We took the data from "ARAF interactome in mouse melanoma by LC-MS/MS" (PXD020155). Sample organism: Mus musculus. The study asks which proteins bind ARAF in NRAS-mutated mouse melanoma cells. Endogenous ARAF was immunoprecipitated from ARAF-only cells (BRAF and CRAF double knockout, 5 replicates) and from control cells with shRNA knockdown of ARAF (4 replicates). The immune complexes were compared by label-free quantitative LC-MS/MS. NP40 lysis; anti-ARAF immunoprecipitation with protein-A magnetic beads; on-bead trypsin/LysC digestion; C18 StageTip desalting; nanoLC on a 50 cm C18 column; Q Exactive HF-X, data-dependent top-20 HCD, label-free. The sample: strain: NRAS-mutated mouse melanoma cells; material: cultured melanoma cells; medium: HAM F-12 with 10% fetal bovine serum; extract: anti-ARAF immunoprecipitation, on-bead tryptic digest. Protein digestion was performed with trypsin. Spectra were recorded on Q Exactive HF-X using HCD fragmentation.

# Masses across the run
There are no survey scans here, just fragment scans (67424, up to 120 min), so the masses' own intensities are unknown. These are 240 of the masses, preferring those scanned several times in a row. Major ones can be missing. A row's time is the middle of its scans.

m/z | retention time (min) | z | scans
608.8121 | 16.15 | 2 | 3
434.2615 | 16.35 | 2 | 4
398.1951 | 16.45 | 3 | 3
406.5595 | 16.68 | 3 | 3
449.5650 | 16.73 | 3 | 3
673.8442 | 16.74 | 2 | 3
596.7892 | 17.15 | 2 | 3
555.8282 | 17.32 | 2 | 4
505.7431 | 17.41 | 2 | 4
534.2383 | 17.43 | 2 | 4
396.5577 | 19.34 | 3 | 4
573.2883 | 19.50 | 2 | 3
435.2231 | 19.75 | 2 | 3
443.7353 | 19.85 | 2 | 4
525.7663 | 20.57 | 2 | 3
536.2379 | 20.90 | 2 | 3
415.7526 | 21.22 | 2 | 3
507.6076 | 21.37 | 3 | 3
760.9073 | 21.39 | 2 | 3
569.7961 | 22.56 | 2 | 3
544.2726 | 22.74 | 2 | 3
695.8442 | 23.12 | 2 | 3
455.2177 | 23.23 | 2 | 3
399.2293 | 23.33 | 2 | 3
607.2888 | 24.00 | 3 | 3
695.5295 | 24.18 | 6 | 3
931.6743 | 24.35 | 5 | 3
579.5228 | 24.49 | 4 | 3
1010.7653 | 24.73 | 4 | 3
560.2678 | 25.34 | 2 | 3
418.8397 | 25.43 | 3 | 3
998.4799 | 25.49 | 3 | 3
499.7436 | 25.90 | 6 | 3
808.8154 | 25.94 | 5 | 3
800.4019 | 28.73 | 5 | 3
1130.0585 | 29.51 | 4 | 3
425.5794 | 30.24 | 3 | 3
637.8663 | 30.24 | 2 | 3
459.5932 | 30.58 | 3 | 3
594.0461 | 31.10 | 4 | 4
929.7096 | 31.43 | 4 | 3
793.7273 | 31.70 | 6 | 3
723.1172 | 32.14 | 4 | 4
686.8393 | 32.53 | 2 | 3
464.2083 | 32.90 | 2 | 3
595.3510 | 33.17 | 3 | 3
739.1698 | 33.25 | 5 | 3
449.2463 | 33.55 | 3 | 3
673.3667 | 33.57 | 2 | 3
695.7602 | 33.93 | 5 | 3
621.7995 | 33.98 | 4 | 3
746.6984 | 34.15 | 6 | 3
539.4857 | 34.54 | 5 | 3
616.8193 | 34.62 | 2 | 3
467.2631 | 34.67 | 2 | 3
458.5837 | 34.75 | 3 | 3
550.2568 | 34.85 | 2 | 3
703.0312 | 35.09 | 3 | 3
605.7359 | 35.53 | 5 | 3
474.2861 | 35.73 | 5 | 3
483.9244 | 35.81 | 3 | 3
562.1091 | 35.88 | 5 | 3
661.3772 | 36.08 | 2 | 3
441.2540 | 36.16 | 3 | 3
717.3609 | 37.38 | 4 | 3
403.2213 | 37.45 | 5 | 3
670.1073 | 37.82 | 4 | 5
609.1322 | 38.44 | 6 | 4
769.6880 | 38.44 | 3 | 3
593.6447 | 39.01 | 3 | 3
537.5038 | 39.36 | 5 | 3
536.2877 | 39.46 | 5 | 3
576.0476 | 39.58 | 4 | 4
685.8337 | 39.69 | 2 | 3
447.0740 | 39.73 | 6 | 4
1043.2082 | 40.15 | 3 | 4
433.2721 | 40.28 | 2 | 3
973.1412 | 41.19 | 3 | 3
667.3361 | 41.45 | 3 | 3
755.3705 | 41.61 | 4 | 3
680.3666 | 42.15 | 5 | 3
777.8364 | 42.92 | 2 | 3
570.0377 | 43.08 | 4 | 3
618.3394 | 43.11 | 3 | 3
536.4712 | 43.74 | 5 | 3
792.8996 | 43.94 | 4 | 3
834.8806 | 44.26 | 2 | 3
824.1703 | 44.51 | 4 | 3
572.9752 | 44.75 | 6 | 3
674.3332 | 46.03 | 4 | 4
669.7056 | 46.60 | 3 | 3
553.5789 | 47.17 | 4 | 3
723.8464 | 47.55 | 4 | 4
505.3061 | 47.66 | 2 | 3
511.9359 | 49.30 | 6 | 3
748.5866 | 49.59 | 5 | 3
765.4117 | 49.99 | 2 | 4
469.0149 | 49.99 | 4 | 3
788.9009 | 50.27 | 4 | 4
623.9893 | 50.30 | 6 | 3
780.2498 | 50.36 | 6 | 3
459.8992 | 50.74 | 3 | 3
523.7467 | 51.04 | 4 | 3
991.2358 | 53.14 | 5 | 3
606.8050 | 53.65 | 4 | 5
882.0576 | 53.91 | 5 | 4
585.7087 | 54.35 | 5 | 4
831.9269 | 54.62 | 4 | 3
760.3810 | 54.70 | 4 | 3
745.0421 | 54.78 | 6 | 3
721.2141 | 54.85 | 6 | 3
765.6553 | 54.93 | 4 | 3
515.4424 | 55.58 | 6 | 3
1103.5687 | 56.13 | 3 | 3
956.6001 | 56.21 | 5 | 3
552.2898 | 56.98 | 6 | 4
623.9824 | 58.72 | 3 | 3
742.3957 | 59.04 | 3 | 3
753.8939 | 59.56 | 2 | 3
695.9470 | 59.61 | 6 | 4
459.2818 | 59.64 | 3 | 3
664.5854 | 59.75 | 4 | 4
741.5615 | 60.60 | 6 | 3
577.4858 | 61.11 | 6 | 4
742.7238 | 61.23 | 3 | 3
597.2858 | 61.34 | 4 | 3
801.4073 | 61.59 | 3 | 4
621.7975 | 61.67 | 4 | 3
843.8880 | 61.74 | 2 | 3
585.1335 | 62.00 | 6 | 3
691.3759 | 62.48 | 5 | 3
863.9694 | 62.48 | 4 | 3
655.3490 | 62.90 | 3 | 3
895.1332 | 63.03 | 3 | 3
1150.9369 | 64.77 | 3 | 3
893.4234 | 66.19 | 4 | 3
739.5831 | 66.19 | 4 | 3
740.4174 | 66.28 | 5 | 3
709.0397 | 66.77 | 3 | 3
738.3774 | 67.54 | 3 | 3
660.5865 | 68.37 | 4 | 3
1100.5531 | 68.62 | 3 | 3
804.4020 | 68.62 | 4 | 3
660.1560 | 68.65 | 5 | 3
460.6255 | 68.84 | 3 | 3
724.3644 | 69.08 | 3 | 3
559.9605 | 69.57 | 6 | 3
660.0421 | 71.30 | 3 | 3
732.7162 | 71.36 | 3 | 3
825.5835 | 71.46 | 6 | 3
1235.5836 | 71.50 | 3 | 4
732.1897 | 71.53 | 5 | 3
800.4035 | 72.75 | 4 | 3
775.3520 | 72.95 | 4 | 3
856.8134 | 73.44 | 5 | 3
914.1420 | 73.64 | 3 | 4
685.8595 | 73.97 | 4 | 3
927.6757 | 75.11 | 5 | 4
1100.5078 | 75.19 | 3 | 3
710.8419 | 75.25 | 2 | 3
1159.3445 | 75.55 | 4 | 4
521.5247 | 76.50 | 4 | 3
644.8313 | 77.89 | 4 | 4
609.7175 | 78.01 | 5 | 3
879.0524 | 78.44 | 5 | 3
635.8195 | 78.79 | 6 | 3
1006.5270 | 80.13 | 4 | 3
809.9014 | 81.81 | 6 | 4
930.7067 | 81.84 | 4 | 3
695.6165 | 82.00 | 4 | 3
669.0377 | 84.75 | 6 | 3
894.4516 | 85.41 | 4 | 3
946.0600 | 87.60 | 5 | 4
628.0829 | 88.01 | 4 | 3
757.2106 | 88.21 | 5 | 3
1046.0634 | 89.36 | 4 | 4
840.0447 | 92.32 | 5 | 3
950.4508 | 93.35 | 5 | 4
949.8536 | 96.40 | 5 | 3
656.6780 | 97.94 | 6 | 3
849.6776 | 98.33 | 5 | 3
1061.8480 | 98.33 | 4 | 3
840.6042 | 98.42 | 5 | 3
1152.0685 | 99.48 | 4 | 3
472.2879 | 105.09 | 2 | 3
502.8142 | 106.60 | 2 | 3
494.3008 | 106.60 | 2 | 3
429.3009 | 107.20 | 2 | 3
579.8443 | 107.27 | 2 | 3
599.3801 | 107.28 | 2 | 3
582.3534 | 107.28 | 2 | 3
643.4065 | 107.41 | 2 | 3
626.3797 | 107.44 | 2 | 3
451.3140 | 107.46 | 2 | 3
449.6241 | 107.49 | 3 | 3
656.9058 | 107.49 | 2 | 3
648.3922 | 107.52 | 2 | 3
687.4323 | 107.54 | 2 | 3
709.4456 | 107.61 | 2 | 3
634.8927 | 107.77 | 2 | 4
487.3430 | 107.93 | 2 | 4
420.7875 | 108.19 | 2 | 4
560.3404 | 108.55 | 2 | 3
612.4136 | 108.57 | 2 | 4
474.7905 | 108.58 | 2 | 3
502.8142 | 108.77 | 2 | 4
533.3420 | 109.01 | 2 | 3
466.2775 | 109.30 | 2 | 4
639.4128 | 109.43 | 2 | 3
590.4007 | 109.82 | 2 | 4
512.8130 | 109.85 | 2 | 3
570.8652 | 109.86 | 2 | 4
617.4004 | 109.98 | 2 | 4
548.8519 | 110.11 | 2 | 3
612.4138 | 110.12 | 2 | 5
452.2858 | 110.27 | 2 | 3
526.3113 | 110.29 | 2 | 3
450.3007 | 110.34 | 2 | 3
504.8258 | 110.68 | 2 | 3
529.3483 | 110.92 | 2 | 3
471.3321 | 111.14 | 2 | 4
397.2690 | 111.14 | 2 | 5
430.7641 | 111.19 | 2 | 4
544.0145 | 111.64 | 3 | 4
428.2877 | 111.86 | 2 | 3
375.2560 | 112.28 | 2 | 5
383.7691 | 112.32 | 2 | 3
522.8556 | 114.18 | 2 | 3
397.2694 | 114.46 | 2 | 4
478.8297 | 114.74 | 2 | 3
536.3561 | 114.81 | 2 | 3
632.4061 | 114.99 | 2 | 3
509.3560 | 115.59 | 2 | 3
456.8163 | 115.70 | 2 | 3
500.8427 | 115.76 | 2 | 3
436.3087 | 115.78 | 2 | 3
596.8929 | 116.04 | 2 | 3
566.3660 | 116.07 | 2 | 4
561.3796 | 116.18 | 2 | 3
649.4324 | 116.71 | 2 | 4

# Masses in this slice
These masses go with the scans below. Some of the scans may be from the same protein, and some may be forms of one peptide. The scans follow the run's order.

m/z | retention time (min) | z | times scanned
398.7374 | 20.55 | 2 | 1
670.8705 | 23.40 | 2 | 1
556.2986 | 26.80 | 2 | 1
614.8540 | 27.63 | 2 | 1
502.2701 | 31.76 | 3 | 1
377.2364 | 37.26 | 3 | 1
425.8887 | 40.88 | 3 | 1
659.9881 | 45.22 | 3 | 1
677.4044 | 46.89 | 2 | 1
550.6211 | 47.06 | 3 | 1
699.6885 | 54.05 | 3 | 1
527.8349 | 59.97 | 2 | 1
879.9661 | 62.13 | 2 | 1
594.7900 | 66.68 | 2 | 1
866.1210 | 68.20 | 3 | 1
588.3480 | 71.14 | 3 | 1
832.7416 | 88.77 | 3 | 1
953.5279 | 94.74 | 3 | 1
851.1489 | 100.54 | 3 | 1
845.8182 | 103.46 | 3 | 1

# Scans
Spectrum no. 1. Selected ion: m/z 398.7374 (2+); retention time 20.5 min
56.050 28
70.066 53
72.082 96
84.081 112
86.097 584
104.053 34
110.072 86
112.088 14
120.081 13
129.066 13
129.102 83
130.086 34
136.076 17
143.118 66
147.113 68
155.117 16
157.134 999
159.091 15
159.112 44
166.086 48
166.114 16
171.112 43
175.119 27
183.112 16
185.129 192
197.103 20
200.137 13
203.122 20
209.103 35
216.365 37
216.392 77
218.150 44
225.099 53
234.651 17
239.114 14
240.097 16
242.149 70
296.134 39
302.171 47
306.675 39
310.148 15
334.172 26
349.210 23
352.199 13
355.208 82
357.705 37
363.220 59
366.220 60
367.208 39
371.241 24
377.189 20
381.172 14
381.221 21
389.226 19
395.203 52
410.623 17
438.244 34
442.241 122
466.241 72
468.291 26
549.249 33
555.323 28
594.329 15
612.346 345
What each peak is: y1 147.113; y2 218.150; y3 355.208; y4 442.241; y5 555.323; y6 612.346; y6 2+ 306.675; y7 2+ 363.220; b2 185.129; b3 242.149; y1-H2O 129.102; y1-NH3 130.086; y2-H2O 200.137; y6-H2O 594.329; a2 157.134; int LG-CO 143.118; int LG 171.112; int SH-CO 197.103; int HA 209.103; int SH 225.099; int SHA 296.134; int GISH 395.203; Imm-K-NH3 84.081; Imm-L/I 86.097; Imm-H 110.072
Sequences that fit:
1) ALGISHAK (99%)
Source protein: ATP-dependent RNA helicase DHX30 (Dhx30, Q99PU8)

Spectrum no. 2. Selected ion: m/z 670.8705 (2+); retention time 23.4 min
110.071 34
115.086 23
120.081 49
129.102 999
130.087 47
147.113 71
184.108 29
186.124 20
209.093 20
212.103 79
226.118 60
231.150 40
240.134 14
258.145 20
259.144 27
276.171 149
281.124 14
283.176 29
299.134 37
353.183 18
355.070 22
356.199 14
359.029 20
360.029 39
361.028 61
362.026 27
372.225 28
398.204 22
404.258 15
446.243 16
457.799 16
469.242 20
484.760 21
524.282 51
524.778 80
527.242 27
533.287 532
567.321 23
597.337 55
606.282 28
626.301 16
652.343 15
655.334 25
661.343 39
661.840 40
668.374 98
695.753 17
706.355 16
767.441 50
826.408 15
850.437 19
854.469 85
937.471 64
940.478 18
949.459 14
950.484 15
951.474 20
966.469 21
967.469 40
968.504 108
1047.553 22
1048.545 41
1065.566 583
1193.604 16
What each peak is: y1 147.113; y3 404.258; y4 567.321; y5 668.374; y6 767.441; y7 854.469; y8 968.504; y8 2+ 484.760; y9 1065.566; y9 2+ 533.287; y10 2+ 597.337; b2 276.171; b8 937.471; b8 2+ 469.242; y1-H2O 129.102; y1-NH3 130.087; y8-NH3 951.474; y9-H2O 1047.553; y9-NH3 1048.545; y9-H2O 2+ 524.282; y9-NH3 2+ 524.778; b2-NH3 259.144; b3-NH3 356.199; int PN-CO 184.108; int PN 212.103; int PNS-H2O 281.124; int PNS 299.134; int PNSV 398.204; Imm-F 120.081
Sequences that fit:
1) FKPNSVTYRTK (99%)
Source protein: ATP-dependent RNA helicase DHX30 (Dhx30, Q99PU8)

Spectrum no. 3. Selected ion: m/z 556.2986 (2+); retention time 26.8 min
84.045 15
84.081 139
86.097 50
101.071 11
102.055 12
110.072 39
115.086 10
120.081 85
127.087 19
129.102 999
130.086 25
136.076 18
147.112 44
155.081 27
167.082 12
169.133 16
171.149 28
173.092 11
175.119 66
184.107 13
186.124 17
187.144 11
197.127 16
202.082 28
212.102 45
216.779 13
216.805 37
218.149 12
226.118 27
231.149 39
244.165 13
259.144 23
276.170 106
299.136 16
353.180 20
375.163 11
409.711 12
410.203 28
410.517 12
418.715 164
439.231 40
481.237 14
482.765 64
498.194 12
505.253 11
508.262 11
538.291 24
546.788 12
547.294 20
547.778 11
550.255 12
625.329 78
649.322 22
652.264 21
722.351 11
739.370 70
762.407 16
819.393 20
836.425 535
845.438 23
Relative to scan 2, the neutral mass is about 229.14 Da lighter. The peaks in common include scan 2's b2. Moved by the same mass: scan 2's y3 to 175.119 (y1 here), y5 to 439.231 (y3 here), y6 to 538.291 (y4 here), y7 to 625.329 (y5 here), y8 to 739.370 (y6 here).
What each peak is: y1 175.119; y3 439.231; y4 538.291; y5 625.329; y6 739.370; y7 836.425; y7 2+ 418.715; y8 2+ 482.765; b2 276.170; y6-NH3 722.351; y7-NH3 819.393; y7-H2O 2+ 409.711; y7-NH3 2+ 410.203; b2-NH3 259.144; precursor-H2O 2+ 547.294; precursor-NH3 2+ 547.778; int PN-CO 184.107; int NS 202.082; int PN 212.102; int PNS 299.136; Imm-K-NH3 84.081; Imm-F 120.081; Imm-Y 136.076
Sequences that fit:
1) FKPNSVTYR (99%)
Source protein: ATP-dependent RNA helicase DHX30 (Dhx30, Q99PU8)

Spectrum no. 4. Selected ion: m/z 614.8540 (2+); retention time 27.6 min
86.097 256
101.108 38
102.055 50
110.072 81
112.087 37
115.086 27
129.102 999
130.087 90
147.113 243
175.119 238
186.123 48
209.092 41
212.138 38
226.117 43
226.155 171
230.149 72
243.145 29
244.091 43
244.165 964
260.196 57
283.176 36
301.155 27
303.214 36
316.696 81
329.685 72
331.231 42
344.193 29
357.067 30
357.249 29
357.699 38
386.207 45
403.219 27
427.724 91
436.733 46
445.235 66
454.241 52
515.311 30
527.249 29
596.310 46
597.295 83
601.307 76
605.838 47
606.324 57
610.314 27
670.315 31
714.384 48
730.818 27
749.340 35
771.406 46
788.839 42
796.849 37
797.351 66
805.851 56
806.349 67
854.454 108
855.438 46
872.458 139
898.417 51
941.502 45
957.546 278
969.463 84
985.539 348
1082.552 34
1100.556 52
What each peak is: y1 147.113; y2 244.165; y3 357.249; y5 515.311; b6 601.307; b6 2+ 301.155; b7 714.384; b7 2+ 357.699; b8 771.406; b8 2+ 386.207; b9 872.458; b9 2+ 436.733; b10 985.539; y1-H2O 129.102; y1-NH3 130.087; y2-H2O 226.155; b9-H2O 854.454; b9-NH3 855.438; b9-H2O 2+ 427.724; a10 957.546; Imm-L/I 86.097; Imm-K 101.108; Imm-R-NH3 112.087
Sequences that fit:
1) RASSQALGTIPK (99%)
Source protein: Microspherule protein 1 (Mcrs1, Q99L90)

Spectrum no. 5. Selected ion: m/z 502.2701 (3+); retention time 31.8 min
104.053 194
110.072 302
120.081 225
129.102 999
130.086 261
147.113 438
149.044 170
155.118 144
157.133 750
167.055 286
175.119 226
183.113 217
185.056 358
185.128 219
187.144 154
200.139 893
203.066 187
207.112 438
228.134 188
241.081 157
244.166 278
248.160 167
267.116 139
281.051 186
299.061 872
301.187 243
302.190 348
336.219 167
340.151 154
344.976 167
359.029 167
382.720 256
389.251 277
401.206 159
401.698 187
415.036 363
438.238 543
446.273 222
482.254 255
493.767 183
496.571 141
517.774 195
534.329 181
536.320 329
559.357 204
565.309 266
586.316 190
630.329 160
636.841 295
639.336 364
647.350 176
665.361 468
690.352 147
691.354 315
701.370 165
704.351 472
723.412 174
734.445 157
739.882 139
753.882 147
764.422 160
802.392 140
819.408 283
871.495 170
What each peak is: y1 147.113; y2 248.160; y5 534.329; y7 734.445; y8 871.495; y11 2+ 639.336; b2 228.134; y1-H2O 129.102; y1-NH3 130.086; y10-NH3 2+ 565.309; y11-H2O 2+ 630.329; a2 200.139; Imm-M 104.053; Imm-H 110.072; Imm-F 120.081
Sequences that fit:
1) NLMQFHTVGTKTK (99%)
Source protein: ATP-dependent RNA helicase DHX30 (Dhx30, Q99PU8)

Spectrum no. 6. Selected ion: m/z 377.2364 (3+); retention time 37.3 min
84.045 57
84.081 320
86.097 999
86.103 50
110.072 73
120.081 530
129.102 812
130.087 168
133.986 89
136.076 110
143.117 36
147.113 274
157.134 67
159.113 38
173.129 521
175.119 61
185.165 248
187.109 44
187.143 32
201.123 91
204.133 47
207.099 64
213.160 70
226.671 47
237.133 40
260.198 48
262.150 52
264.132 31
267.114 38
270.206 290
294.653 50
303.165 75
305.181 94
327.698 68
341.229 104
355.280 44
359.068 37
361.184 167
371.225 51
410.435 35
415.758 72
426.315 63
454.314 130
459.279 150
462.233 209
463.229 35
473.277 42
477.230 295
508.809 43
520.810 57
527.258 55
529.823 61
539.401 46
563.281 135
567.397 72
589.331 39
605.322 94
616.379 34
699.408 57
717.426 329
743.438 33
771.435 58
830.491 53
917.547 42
What each peak is: y1 147.113; y2 260.198; y5 616.379; y6 717.426; y7 2+ 415.758; y8 917.547; y8 2+ 459.279; y9 2+ 508.809; b2 213.160; y1-H2O 129.102; y1-NH3 130.087; a2 185.165; int RAL 341.229; Imm-E-H2O 84.045; Imm-K-NH3 84.081; Imm-L/I 86.097
Sequences that fit:
1) IVSITERALK (99%)
Source protein: Zinc finger RNA-binding protein (Zfr, O88532)

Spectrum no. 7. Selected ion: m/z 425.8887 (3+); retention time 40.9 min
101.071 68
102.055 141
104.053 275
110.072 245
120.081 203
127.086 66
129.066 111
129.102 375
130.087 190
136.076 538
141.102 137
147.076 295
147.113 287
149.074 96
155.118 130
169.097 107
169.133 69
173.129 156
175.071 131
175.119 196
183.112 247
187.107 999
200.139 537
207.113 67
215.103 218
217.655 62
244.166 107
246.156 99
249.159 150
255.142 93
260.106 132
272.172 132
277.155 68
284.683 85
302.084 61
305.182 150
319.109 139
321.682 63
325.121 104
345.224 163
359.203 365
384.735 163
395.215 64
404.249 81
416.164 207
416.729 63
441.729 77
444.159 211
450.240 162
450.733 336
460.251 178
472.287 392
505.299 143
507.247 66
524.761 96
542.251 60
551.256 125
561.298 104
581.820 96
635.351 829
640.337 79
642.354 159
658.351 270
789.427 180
Against scan 5, this peptide measures about 229.14 Da lighter. Shared peaks include scan 5's y1. Moved by the same mass, divided by the ion's charge: scan 5's y5 to 305.182 (y3 here), y7 to 505.299 (y5 here), y8 to 642.354 (y6 here), y11 2+ to 524.761 (y9 2+ here).
What each peak is: y1 147.113; y3 305.182; y4 404.249; y5 505.299; y6 642.354; y6 2+ 321.682; y7 789.427; y7 2+ 395.215; y9 2+ 524.761; y1-H2O 129.102; y1-NH3 130.087; y8-H2O 2+ 450.240; y8-NH3 2+ 450.733; a2 200.139; Imm-Q 101.071; Imm-M 104.053; Imm-H 110.072; Imm-F 120.081
Sequences that fit:
1) NLMQFHTVGTK (99%)
Source protein: ATP-dependent RNA helicase DHX30 (Dhx30, Q99PU8)

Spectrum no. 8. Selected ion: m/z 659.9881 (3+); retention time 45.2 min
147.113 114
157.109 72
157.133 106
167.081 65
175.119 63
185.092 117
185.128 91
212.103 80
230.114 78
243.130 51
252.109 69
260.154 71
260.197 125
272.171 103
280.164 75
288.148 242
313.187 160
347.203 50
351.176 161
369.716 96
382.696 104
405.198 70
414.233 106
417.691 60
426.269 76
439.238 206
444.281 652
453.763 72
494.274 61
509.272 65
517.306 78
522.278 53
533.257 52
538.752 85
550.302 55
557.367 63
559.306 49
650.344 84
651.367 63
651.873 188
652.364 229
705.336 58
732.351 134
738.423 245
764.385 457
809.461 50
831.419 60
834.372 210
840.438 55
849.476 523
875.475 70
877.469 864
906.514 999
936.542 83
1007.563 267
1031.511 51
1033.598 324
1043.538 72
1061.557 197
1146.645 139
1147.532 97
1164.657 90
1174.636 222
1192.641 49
What each peak is: y3 405.198; y4 533.257; y6 732.351; y7 831.419; y9 1031.511; b2 252.109; b3 351.176; b6 705.336; b7 834.372; b7 2+ 417.691; b9 2+ 538.752; b10 1147.532
Sequences that fit:
1) NHVPEQELEAVAQQKEE (90%)
Source protein: Constitutive coactivator of PPAR-gamma-like protein 2 (Fam120c, Q8C3F2)
Looks chimeric with: RMPPPANLPSLK [z=2] - y1 147.113; y2 260.197; b2 288.148; y4 444.281; y5 557.367; b6 650.344; b7 764.385; b8 877.469; y10 1033.598; b10 1061.557; b11 1174.636

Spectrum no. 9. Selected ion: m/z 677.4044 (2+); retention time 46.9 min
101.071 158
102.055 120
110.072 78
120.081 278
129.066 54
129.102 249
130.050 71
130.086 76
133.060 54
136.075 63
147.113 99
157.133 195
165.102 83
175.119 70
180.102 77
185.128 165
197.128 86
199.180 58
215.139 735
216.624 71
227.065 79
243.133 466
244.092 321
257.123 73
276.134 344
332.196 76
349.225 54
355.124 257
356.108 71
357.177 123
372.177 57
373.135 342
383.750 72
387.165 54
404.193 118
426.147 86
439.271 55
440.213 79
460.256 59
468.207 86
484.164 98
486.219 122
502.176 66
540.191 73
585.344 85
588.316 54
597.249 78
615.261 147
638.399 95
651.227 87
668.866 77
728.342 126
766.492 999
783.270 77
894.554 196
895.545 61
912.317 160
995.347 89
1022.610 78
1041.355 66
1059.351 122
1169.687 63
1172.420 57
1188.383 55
What each peak is: y1 147.113; y7 766.492; y7 2+ 383.750; y8 894.554; y9 1022.610; y10 1169.687; y10 2+ 585.344; b2 185.128; b3 332.196; b4 460.256; b5 588.316; y1-H2O 129.102; y1-NH3 130.086; y8-NH3 2+ 439.271; a2 157.133; int FQQ 404.193; Imm-Q 101.071; Imm-F 120.081
Sequences that fit:
1) AIFQQPPLGVRK (90%)
Source protein: ATP-dependent RNA helicase DHX30 (Dhx30, Q99PU8)

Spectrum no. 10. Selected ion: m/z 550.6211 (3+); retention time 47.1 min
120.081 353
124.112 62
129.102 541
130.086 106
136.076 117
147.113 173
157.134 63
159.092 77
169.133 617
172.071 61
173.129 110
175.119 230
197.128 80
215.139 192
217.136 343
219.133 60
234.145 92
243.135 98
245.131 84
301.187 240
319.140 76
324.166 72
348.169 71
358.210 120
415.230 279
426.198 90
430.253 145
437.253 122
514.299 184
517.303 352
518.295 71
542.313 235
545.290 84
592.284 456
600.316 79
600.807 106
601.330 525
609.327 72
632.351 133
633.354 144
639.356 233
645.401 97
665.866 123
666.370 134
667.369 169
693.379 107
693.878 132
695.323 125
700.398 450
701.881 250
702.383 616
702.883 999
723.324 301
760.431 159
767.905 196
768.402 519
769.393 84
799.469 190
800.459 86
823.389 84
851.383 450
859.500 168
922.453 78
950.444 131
What each peak is: y1 147.113; y3 301.187; y4 358.210; y5 415.230; y6 514.299; y7 601.330; y8 700.398; y9 799.469; b6 592.284; b7 723.324; b8 851.383; b8 2+ 426.198; b9 950.444; y1-H2O 129.102; y1-NH3 130.086; a8 823.389; a9 922.453; Imm-F 120.081
Sequences that fit:
1) SRGSFGMQVVSVGGPGK (99%)
Source protein: Constitutive coactivator of PPAR-gamma-like protein 2 (Fam120c, Q8C3F2)

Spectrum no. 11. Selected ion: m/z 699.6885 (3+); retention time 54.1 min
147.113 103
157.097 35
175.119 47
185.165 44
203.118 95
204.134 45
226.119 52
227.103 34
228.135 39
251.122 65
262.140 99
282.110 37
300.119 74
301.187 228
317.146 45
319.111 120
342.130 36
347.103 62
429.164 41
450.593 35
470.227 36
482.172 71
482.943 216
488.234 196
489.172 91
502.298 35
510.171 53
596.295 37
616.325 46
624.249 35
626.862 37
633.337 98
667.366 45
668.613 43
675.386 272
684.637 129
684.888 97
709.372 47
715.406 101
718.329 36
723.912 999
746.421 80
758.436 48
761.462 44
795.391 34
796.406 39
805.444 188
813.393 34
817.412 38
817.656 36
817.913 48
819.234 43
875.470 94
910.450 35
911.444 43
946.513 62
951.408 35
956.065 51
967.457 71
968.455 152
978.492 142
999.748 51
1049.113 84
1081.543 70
What each peak is: -
Sequences that fit: no confident match

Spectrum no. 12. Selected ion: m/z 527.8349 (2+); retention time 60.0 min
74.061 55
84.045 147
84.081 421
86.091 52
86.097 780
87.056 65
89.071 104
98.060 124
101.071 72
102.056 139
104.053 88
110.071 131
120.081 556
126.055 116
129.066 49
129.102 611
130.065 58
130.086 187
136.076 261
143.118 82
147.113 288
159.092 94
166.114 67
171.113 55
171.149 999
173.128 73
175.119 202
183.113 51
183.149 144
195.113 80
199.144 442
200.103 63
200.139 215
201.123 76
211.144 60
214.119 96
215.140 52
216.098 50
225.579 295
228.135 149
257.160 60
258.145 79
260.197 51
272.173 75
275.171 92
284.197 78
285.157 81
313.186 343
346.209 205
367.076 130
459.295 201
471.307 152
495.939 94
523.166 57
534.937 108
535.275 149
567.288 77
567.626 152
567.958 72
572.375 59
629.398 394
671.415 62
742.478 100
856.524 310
What each peak is: y1 147.113; y2 275.171; y3 346.209; y4 459.295; y5 572.375; y6 629.398; y7 742.478; y8 856.524; b2 199.144; b3 313.186; y1-H2O 129.102; y1-NH3 130.086; y2-H2O 257.160; y2-NH3 258.145; a2 171.149; int LG-CO 143.118; int LG 171.113; int AQ 200.103; int NL-CO 200.139; int VN 214.119; int NL 228.135; int LGI 284.197; int NLG 285.157; Imm-Q-NH3 84.045; Imm-K-NH3 84.081; Imm-L/I 86.097; Imm-N 87.056; Imm-Q 101.071
Sequences that fit:
1) VVNLGILAQK (99%)
Source protein: WD repeat domain 36 (Wdr36, Q3TAQ9)

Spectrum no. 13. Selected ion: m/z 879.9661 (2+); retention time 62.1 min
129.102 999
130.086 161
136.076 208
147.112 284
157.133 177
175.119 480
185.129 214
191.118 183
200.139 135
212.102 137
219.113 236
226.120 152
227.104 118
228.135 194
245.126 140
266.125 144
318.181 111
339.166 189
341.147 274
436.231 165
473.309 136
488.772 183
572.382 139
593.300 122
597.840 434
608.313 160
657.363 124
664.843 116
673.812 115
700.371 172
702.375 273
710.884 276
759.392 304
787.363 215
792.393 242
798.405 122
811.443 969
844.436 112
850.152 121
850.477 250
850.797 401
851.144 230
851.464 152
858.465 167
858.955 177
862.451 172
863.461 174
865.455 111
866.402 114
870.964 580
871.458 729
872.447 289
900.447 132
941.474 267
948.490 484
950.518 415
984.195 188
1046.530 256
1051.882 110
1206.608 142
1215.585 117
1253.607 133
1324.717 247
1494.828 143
What each peak is: y1 175.119; y7 657.363; y9 811.443; y12 2+ 597.840; y14 2+ 710.884; b3 339.166; b7 792.393; b8 948.490; y2-NH3 245.126; y10-NH3 950.518; y14-NH3 2+ 702.375; y15-NH3 2+ 759.392; precursor-H2O 2+ 870.964; precursor-NH3 2+ 871.458; int PGG 212.102; int GPA 226.120; int NPE 341.147
Sequences that fit:
1) (-17.03)-QLNPENIRPGGPAGLSR (90%)
Source protein: ATP-dependent RNA helicase DHX30 (Dhx30, Q99PU8)

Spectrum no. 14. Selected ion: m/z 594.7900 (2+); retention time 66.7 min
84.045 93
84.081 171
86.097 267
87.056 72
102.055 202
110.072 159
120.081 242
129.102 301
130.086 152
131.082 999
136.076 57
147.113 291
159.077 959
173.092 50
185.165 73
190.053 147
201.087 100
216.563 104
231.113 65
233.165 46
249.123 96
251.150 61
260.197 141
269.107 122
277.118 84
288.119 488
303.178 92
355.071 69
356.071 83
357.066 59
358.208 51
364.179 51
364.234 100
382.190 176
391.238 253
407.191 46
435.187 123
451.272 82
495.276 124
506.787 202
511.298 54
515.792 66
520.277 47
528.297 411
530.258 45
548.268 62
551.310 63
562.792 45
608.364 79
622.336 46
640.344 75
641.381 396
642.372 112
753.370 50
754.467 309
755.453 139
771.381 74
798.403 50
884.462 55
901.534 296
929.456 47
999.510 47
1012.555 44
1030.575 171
What each peak is: y1 147.113; y8 999.510; b1 190.053; y1-H2O 129.102; y1-NH3 130.086; precursor-CH4SO 2+ 562.792; Imm-K-NH3 84.081; Imm-L/I 86.097; Imm-F 120.081
Sequences that fit:
1) (+42.01)-M(+15.99)FSLDSFRK (90%)
Source protein: ATP-dependent RNA helicase DHX30 (Dhx30, Q99PU8)

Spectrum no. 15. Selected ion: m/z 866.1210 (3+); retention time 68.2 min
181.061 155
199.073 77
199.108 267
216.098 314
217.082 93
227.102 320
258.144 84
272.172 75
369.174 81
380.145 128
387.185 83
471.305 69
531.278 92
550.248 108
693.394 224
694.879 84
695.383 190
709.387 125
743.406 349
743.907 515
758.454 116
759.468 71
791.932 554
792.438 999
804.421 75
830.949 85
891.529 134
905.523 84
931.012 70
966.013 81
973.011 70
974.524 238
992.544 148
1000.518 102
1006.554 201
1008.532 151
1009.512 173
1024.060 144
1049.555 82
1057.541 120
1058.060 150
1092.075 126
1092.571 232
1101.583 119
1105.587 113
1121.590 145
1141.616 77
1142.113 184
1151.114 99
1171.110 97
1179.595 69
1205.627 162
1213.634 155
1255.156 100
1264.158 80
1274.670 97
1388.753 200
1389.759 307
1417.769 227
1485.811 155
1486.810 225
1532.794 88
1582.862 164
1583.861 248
What each peak is: y6 693.394; y8 891.529; y9 1006.554; y13 1417.769; y13 2+ 709.387; y14 1532.794; y15 2+ 830.949; y17 2+ 931.012; y18 2+ 974.524; y19 2+ 1024.060; y20 2+ 1105.587; y22 2+ 1213.634; b3 258.144; b4 387.185; b5 550.248; b11 1179.595; y18-NH3 2+ 966.013; b4-H2O 369.174; int SEY 380.145
Sequences that fit:
1) AVSEYVSSIKDPSNLDVVGKDVFK (99%)
Source protein: Constitutive coactivator of PPAR-gamma-like protein 2 (Fam120c, Q8C3F2)
Looks chimeric with: SQPEPSPVLSQLSQRQQHQTQAVSVPPPGLESFSSLAKPR [z=5] - b2 216.098; y2 272.172; y4 471.305; y7 758.454; y8 905.523; y10 1121.590; y13 1388.753; y14 1485.811; y15 1582.862

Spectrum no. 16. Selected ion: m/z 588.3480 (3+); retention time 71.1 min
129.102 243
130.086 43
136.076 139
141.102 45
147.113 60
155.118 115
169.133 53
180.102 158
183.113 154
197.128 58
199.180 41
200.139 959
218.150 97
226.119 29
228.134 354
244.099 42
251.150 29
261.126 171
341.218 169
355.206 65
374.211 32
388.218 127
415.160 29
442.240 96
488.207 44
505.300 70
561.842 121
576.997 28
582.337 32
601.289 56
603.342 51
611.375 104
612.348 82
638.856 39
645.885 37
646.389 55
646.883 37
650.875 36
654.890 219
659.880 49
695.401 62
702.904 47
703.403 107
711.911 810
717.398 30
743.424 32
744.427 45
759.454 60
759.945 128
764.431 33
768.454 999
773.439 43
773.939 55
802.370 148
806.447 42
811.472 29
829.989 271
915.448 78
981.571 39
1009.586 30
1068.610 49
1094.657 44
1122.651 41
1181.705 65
Compared with scan 1, the neutral mass is about 966.56 Da heavier. Recurring here: that scan's y1, y2, y3, y4 and y6.
What each peak is: y1 147.113; y2 218.150; y3 355.206; y4 442.240; y6 612.348; y10 1009.586; y10 2+ 505.300; y11 2+ 561.842; y12 2+ 611.375; y13 2+ 654.890; y14 2+ 711.911; y15 2+ 768.454; b2 228.134; b3 341.218; b8 811.472; b15 2+ 773.439; y1-H2O 129.102; y1-NH3 130.086; y13-H2O 2+ 645.885; y14-H2O 2+ 702.904; y14-NH3 2+ 703.403; y15-H2O 2+ 759.454; y15-NH3 2+ 759.945; a2 200.139; y13-H2O 2+ iso1 646.389; b15 2+ iso1 773.939
Sequences that fit:
1) NLLNSVIGRALGISHAK (99%)
Source protein: ATP-dependent RNA helicase DHX30 (Dhx30, Q99PU8)

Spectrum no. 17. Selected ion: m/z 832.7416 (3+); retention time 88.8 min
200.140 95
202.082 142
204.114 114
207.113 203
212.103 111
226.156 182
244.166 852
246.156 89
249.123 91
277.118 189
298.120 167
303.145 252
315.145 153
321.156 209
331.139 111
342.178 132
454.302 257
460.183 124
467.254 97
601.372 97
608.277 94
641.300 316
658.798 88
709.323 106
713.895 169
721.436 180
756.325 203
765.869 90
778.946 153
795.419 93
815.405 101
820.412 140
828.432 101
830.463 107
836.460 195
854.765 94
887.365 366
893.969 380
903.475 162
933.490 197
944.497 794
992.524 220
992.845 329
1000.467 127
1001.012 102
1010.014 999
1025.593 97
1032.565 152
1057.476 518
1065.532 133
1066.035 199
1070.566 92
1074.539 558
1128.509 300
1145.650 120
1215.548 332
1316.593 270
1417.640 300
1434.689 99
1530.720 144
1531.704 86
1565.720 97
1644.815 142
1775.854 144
What each peak is: y2 244.166; y4 454.302; y5 601.372; y13 2+ 721.436; y14 2+ 778.946; y15 2+ 836.460; y16 2+ 893.969; y17 2+ 944.497; y18 2+ 1010.014; y19 2+ 1074.539; b3 202.082; y2-H2O 226.156; y18-H2O 2+ 1001.012; y19-H2O 2+ 1065.532; y19-NH3 2+ 1066.035; b4-H2O 331.139; b5-H2O 460.183; int FE-CO 249.123; int FE 277.118
Sequences that fit:
1) GGSFEMTDDDSAIRALTQFPLPK (99%)
Source protein: ATP-dependent RNA helicase DHX30 (Dhx30, Q99PU8)
Looks chimeric with: WQNNLLPSRQFGFIVLTTSAGIMDHEEAR [z=4] - y2 246.156; b2 315.145; y5 641.300; y6 756.325; y7 887.365; y9 1057.476; y10 1128.509; y11 1215.548; y12 1316.593; y13 1417.640; y14 1530.720

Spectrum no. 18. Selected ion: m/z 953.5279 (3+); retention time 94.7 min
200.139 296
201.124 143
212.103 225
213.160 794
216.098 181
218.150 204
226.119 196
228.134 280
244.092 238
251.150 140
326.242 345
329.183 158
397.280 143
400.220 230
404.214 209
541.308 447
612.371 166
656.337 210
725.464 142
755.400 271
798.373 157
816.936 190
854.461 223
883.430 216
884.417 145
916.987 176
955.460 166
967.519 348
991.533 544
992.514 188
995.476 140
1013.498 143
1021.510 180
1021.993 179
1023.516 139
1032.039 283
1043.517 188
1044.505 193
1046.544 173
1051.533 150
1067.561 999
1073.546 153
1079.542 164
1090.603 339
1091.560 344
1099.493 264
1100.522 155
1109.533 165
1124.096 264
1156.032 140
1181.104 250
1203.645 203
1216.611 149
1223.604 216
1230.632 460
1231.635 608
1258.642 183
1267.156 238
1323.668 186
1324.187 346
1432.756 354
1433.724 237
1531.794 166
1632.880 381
What each peak is: y5 541.308; y6 656.337; y7 755.400; y8 854.461; y9 991.533; y10 1090.603; y13 1432.756; y14 1531.794; y15 1632.880; y15 2+ 816.936; y17 2+ 916.987; y18 2+ 967.519; y19 2+ 1032.039; y20 2+ 1067.561; y21 2+ 1124.096; y22 2+ 1181.104; y23 2+ 1231.635; y24 2+ 1267.156; b2 213.160; b3 326.242; b4 397.280; b6 612.371; b7 725.464; y19-NH3 2+ 1023.516; y24-NH3 2+ 1258.642; int NI-CO 200.139; int SI 201.124; int TN 216.098; int NI 228.134; int LH 251.150; int TNI 329.183; int LATN 400.220
Sequences that fit:
1) IVLATNIAETSITVNDIVHVVDSGLHK (99%)
Source protein: ATP-dependent RNA helicase DHX30 (Dhx30, Q99PU8)

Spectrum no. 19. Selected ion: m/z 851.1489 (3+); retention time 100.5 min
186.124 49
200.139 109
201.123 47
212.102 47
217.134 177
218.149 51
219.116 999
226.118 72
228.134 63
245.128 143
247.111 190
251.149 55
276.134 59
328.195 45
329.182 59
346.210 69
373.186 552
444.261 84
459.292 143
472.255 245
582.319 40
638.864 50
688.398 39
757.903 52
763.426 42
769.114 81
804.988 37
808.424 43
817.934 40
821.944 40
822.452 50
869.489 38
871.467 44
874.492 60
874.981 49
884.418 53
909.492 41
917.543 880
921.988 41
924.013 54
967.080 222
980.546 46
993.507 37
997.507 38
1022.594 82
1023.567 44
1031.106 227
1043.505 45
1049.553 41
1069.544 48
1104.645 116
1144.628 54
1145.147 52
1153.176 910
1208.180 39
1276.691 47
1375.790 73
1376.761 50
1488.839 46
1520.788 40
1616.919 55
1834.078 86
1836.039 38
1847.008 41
What each peak is: y2 218.149; y3 346.210; y4 459.292; y16 1834.078; y16 2+ 917.543; y17 2+ 967.080; y18 2+ 1031.106; y19 2+ 1104.645; y20 2+ 1153.176; y20 3+ 769.114; b2 247.111; y2-H2O 200.139; y2-NH3 201.123; y3-H2O 328.195; y3-NH3 329.182; y18-NH3 2+ 1022.594; b15-H2O 2+ 874.981; a2 219.116; int PF-CO 217.134; int QV 228.134; int PF 245.128; int FQ 276.134; int PFQ 373.186; int VPFQ 472.255
Sequences that fit:
1) M(+15.99)VPFQVPEILRTPLENLVLQAK (90%)
Source protein: ATP-dependent RNA helicase DHX30 (Dhx30, Q99PU8)

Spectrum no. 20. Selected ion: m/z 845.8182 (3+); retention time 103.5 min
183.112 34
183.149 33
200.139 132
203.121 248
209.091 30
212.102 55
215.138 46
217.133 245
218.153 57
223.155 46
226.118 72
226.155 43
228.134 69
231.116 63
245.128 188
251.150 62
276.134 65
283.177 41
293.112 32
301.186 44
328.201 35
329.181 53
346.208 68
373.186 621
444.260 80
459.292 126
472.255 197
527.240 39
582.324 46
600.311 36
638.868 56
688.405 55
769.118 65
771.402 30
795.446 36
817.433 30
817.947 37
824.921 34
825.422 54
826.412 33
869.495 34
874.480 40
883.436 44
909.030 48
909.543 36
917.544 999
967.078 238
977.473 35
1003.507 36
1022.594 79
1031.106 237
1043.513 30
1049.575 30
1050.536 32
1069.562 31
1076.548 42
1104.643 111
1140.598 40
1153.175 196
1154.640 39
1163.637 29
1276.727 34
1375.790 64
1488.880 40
Against scan 19, the neutral mass is about 15.99 Da lighter. Recurring here: that scan's y3, y4, y16 2+, y17 2+, y18 2+, y19 2+, y20 2+ and y20 3+. Moved by the same mass: scan 19's b2 to 231.116.
What each peak is: y2 218.153; y3 346.208; y4 459.292; y16 2+ 917.544; y17 2+ 967.078; y18 2+ 1031.106; y19 2+ 1104.643; y20 2+ 1153.175; y20 3+ 769.118; b2 231.116; b10 1154.640; y2-H2O 200.139; y3-H2O 328.201; y3-NH3 329.181; y16-NH3 2+ 909.030; y18-NH3 2+ 1022.594; a2 203.121; int PF-CO 217.133; int QV 228.134; int PF 245.128; int FQ 276.134; int PFQ 373.186; int VPFQ 472.255
Sequences that fit:
1) MVPFQVPEILRTPLENLVLQAK (90%)
Source protein: ATP-dependent RNA helicase DHX30 (Dhx30, Q99PU8)

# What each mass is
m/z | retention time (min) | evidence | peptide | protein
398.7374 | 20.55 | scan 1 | ALGISHAK | Dhx30
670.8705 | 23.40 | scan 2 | FKPNSVTYRTK | Dhx30
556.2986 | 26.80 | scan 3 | FKPNSVTYR | Dhx30
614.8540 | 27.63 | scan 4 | RASSQALGTIPK | Mcrs1
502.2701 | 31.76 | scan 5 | NLMQFHTVGTKTK | Dhx30
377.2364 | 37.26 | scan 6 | IVSITERALK | Zfr
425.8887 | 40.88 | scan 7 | NLMQFHTVGTK | Dhx30
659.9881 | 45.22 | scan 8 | NHVPEQELEAVAQQKEE | Fam120c
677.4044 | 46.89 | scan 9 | AIFQQPPLGVRK | Dhx30
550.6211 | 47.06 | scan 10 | SRGSFGMQVVSVGGPGK | Fam120c
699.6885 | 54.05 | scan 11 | unlabelled | -
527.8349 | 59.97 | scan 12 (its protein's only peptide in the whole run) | VVNLGILAQK | Wdr36 (rests on one peptide)
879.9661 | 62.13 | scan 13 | (-17.03)-QLNPENIRPGGPAGLSR | Dhx30
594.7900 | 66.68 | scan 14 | (+42.01)-M(+15.99)FSLDSFRK | Dhx30
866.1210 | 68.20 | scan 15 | AVSEYVSSIKDPSNLDVVGKDVFK | Fam120c
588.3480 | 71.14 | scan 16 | NLLNSVIGRALGISHAK | Dhx30
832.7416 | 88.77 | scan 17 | GGSFEMTDDDSAIRALTQFPLPK | Dhx30
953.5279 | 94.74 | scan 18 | IVLATNIAETSITVNDIVHVVDSGLHK | Dhx30
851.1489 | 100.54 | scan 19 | M(+15.99)VPFQVPEILRTPLENLVLQAK | Dhx30
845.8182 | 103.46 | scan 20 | MVPFQVPEILRTPLENLVLQAK | Dhx30

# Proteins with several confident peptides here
- Scans 1, 2, 3, 5, 7, 9, 13, 14, 16, 17, 18, 19 and 20: 12 peptides of ATP-dependent RNA helicase DHX30 (Dhx30, Q99PU8). These scans cover residues 24-32, 78-94, 190-206, 247-269, 287-299, 738-776, 826-847 and 1064-1074 of its 1217 residues.
- Scans 8, 10 and 15: 3 peptides of Constitutive coactivator of PPAR-gamma-like protein 2 (Fam120c, Q8C3F2). These scans cover residues 356-379, 971-987 and 1075-1091 of its 1091 residues.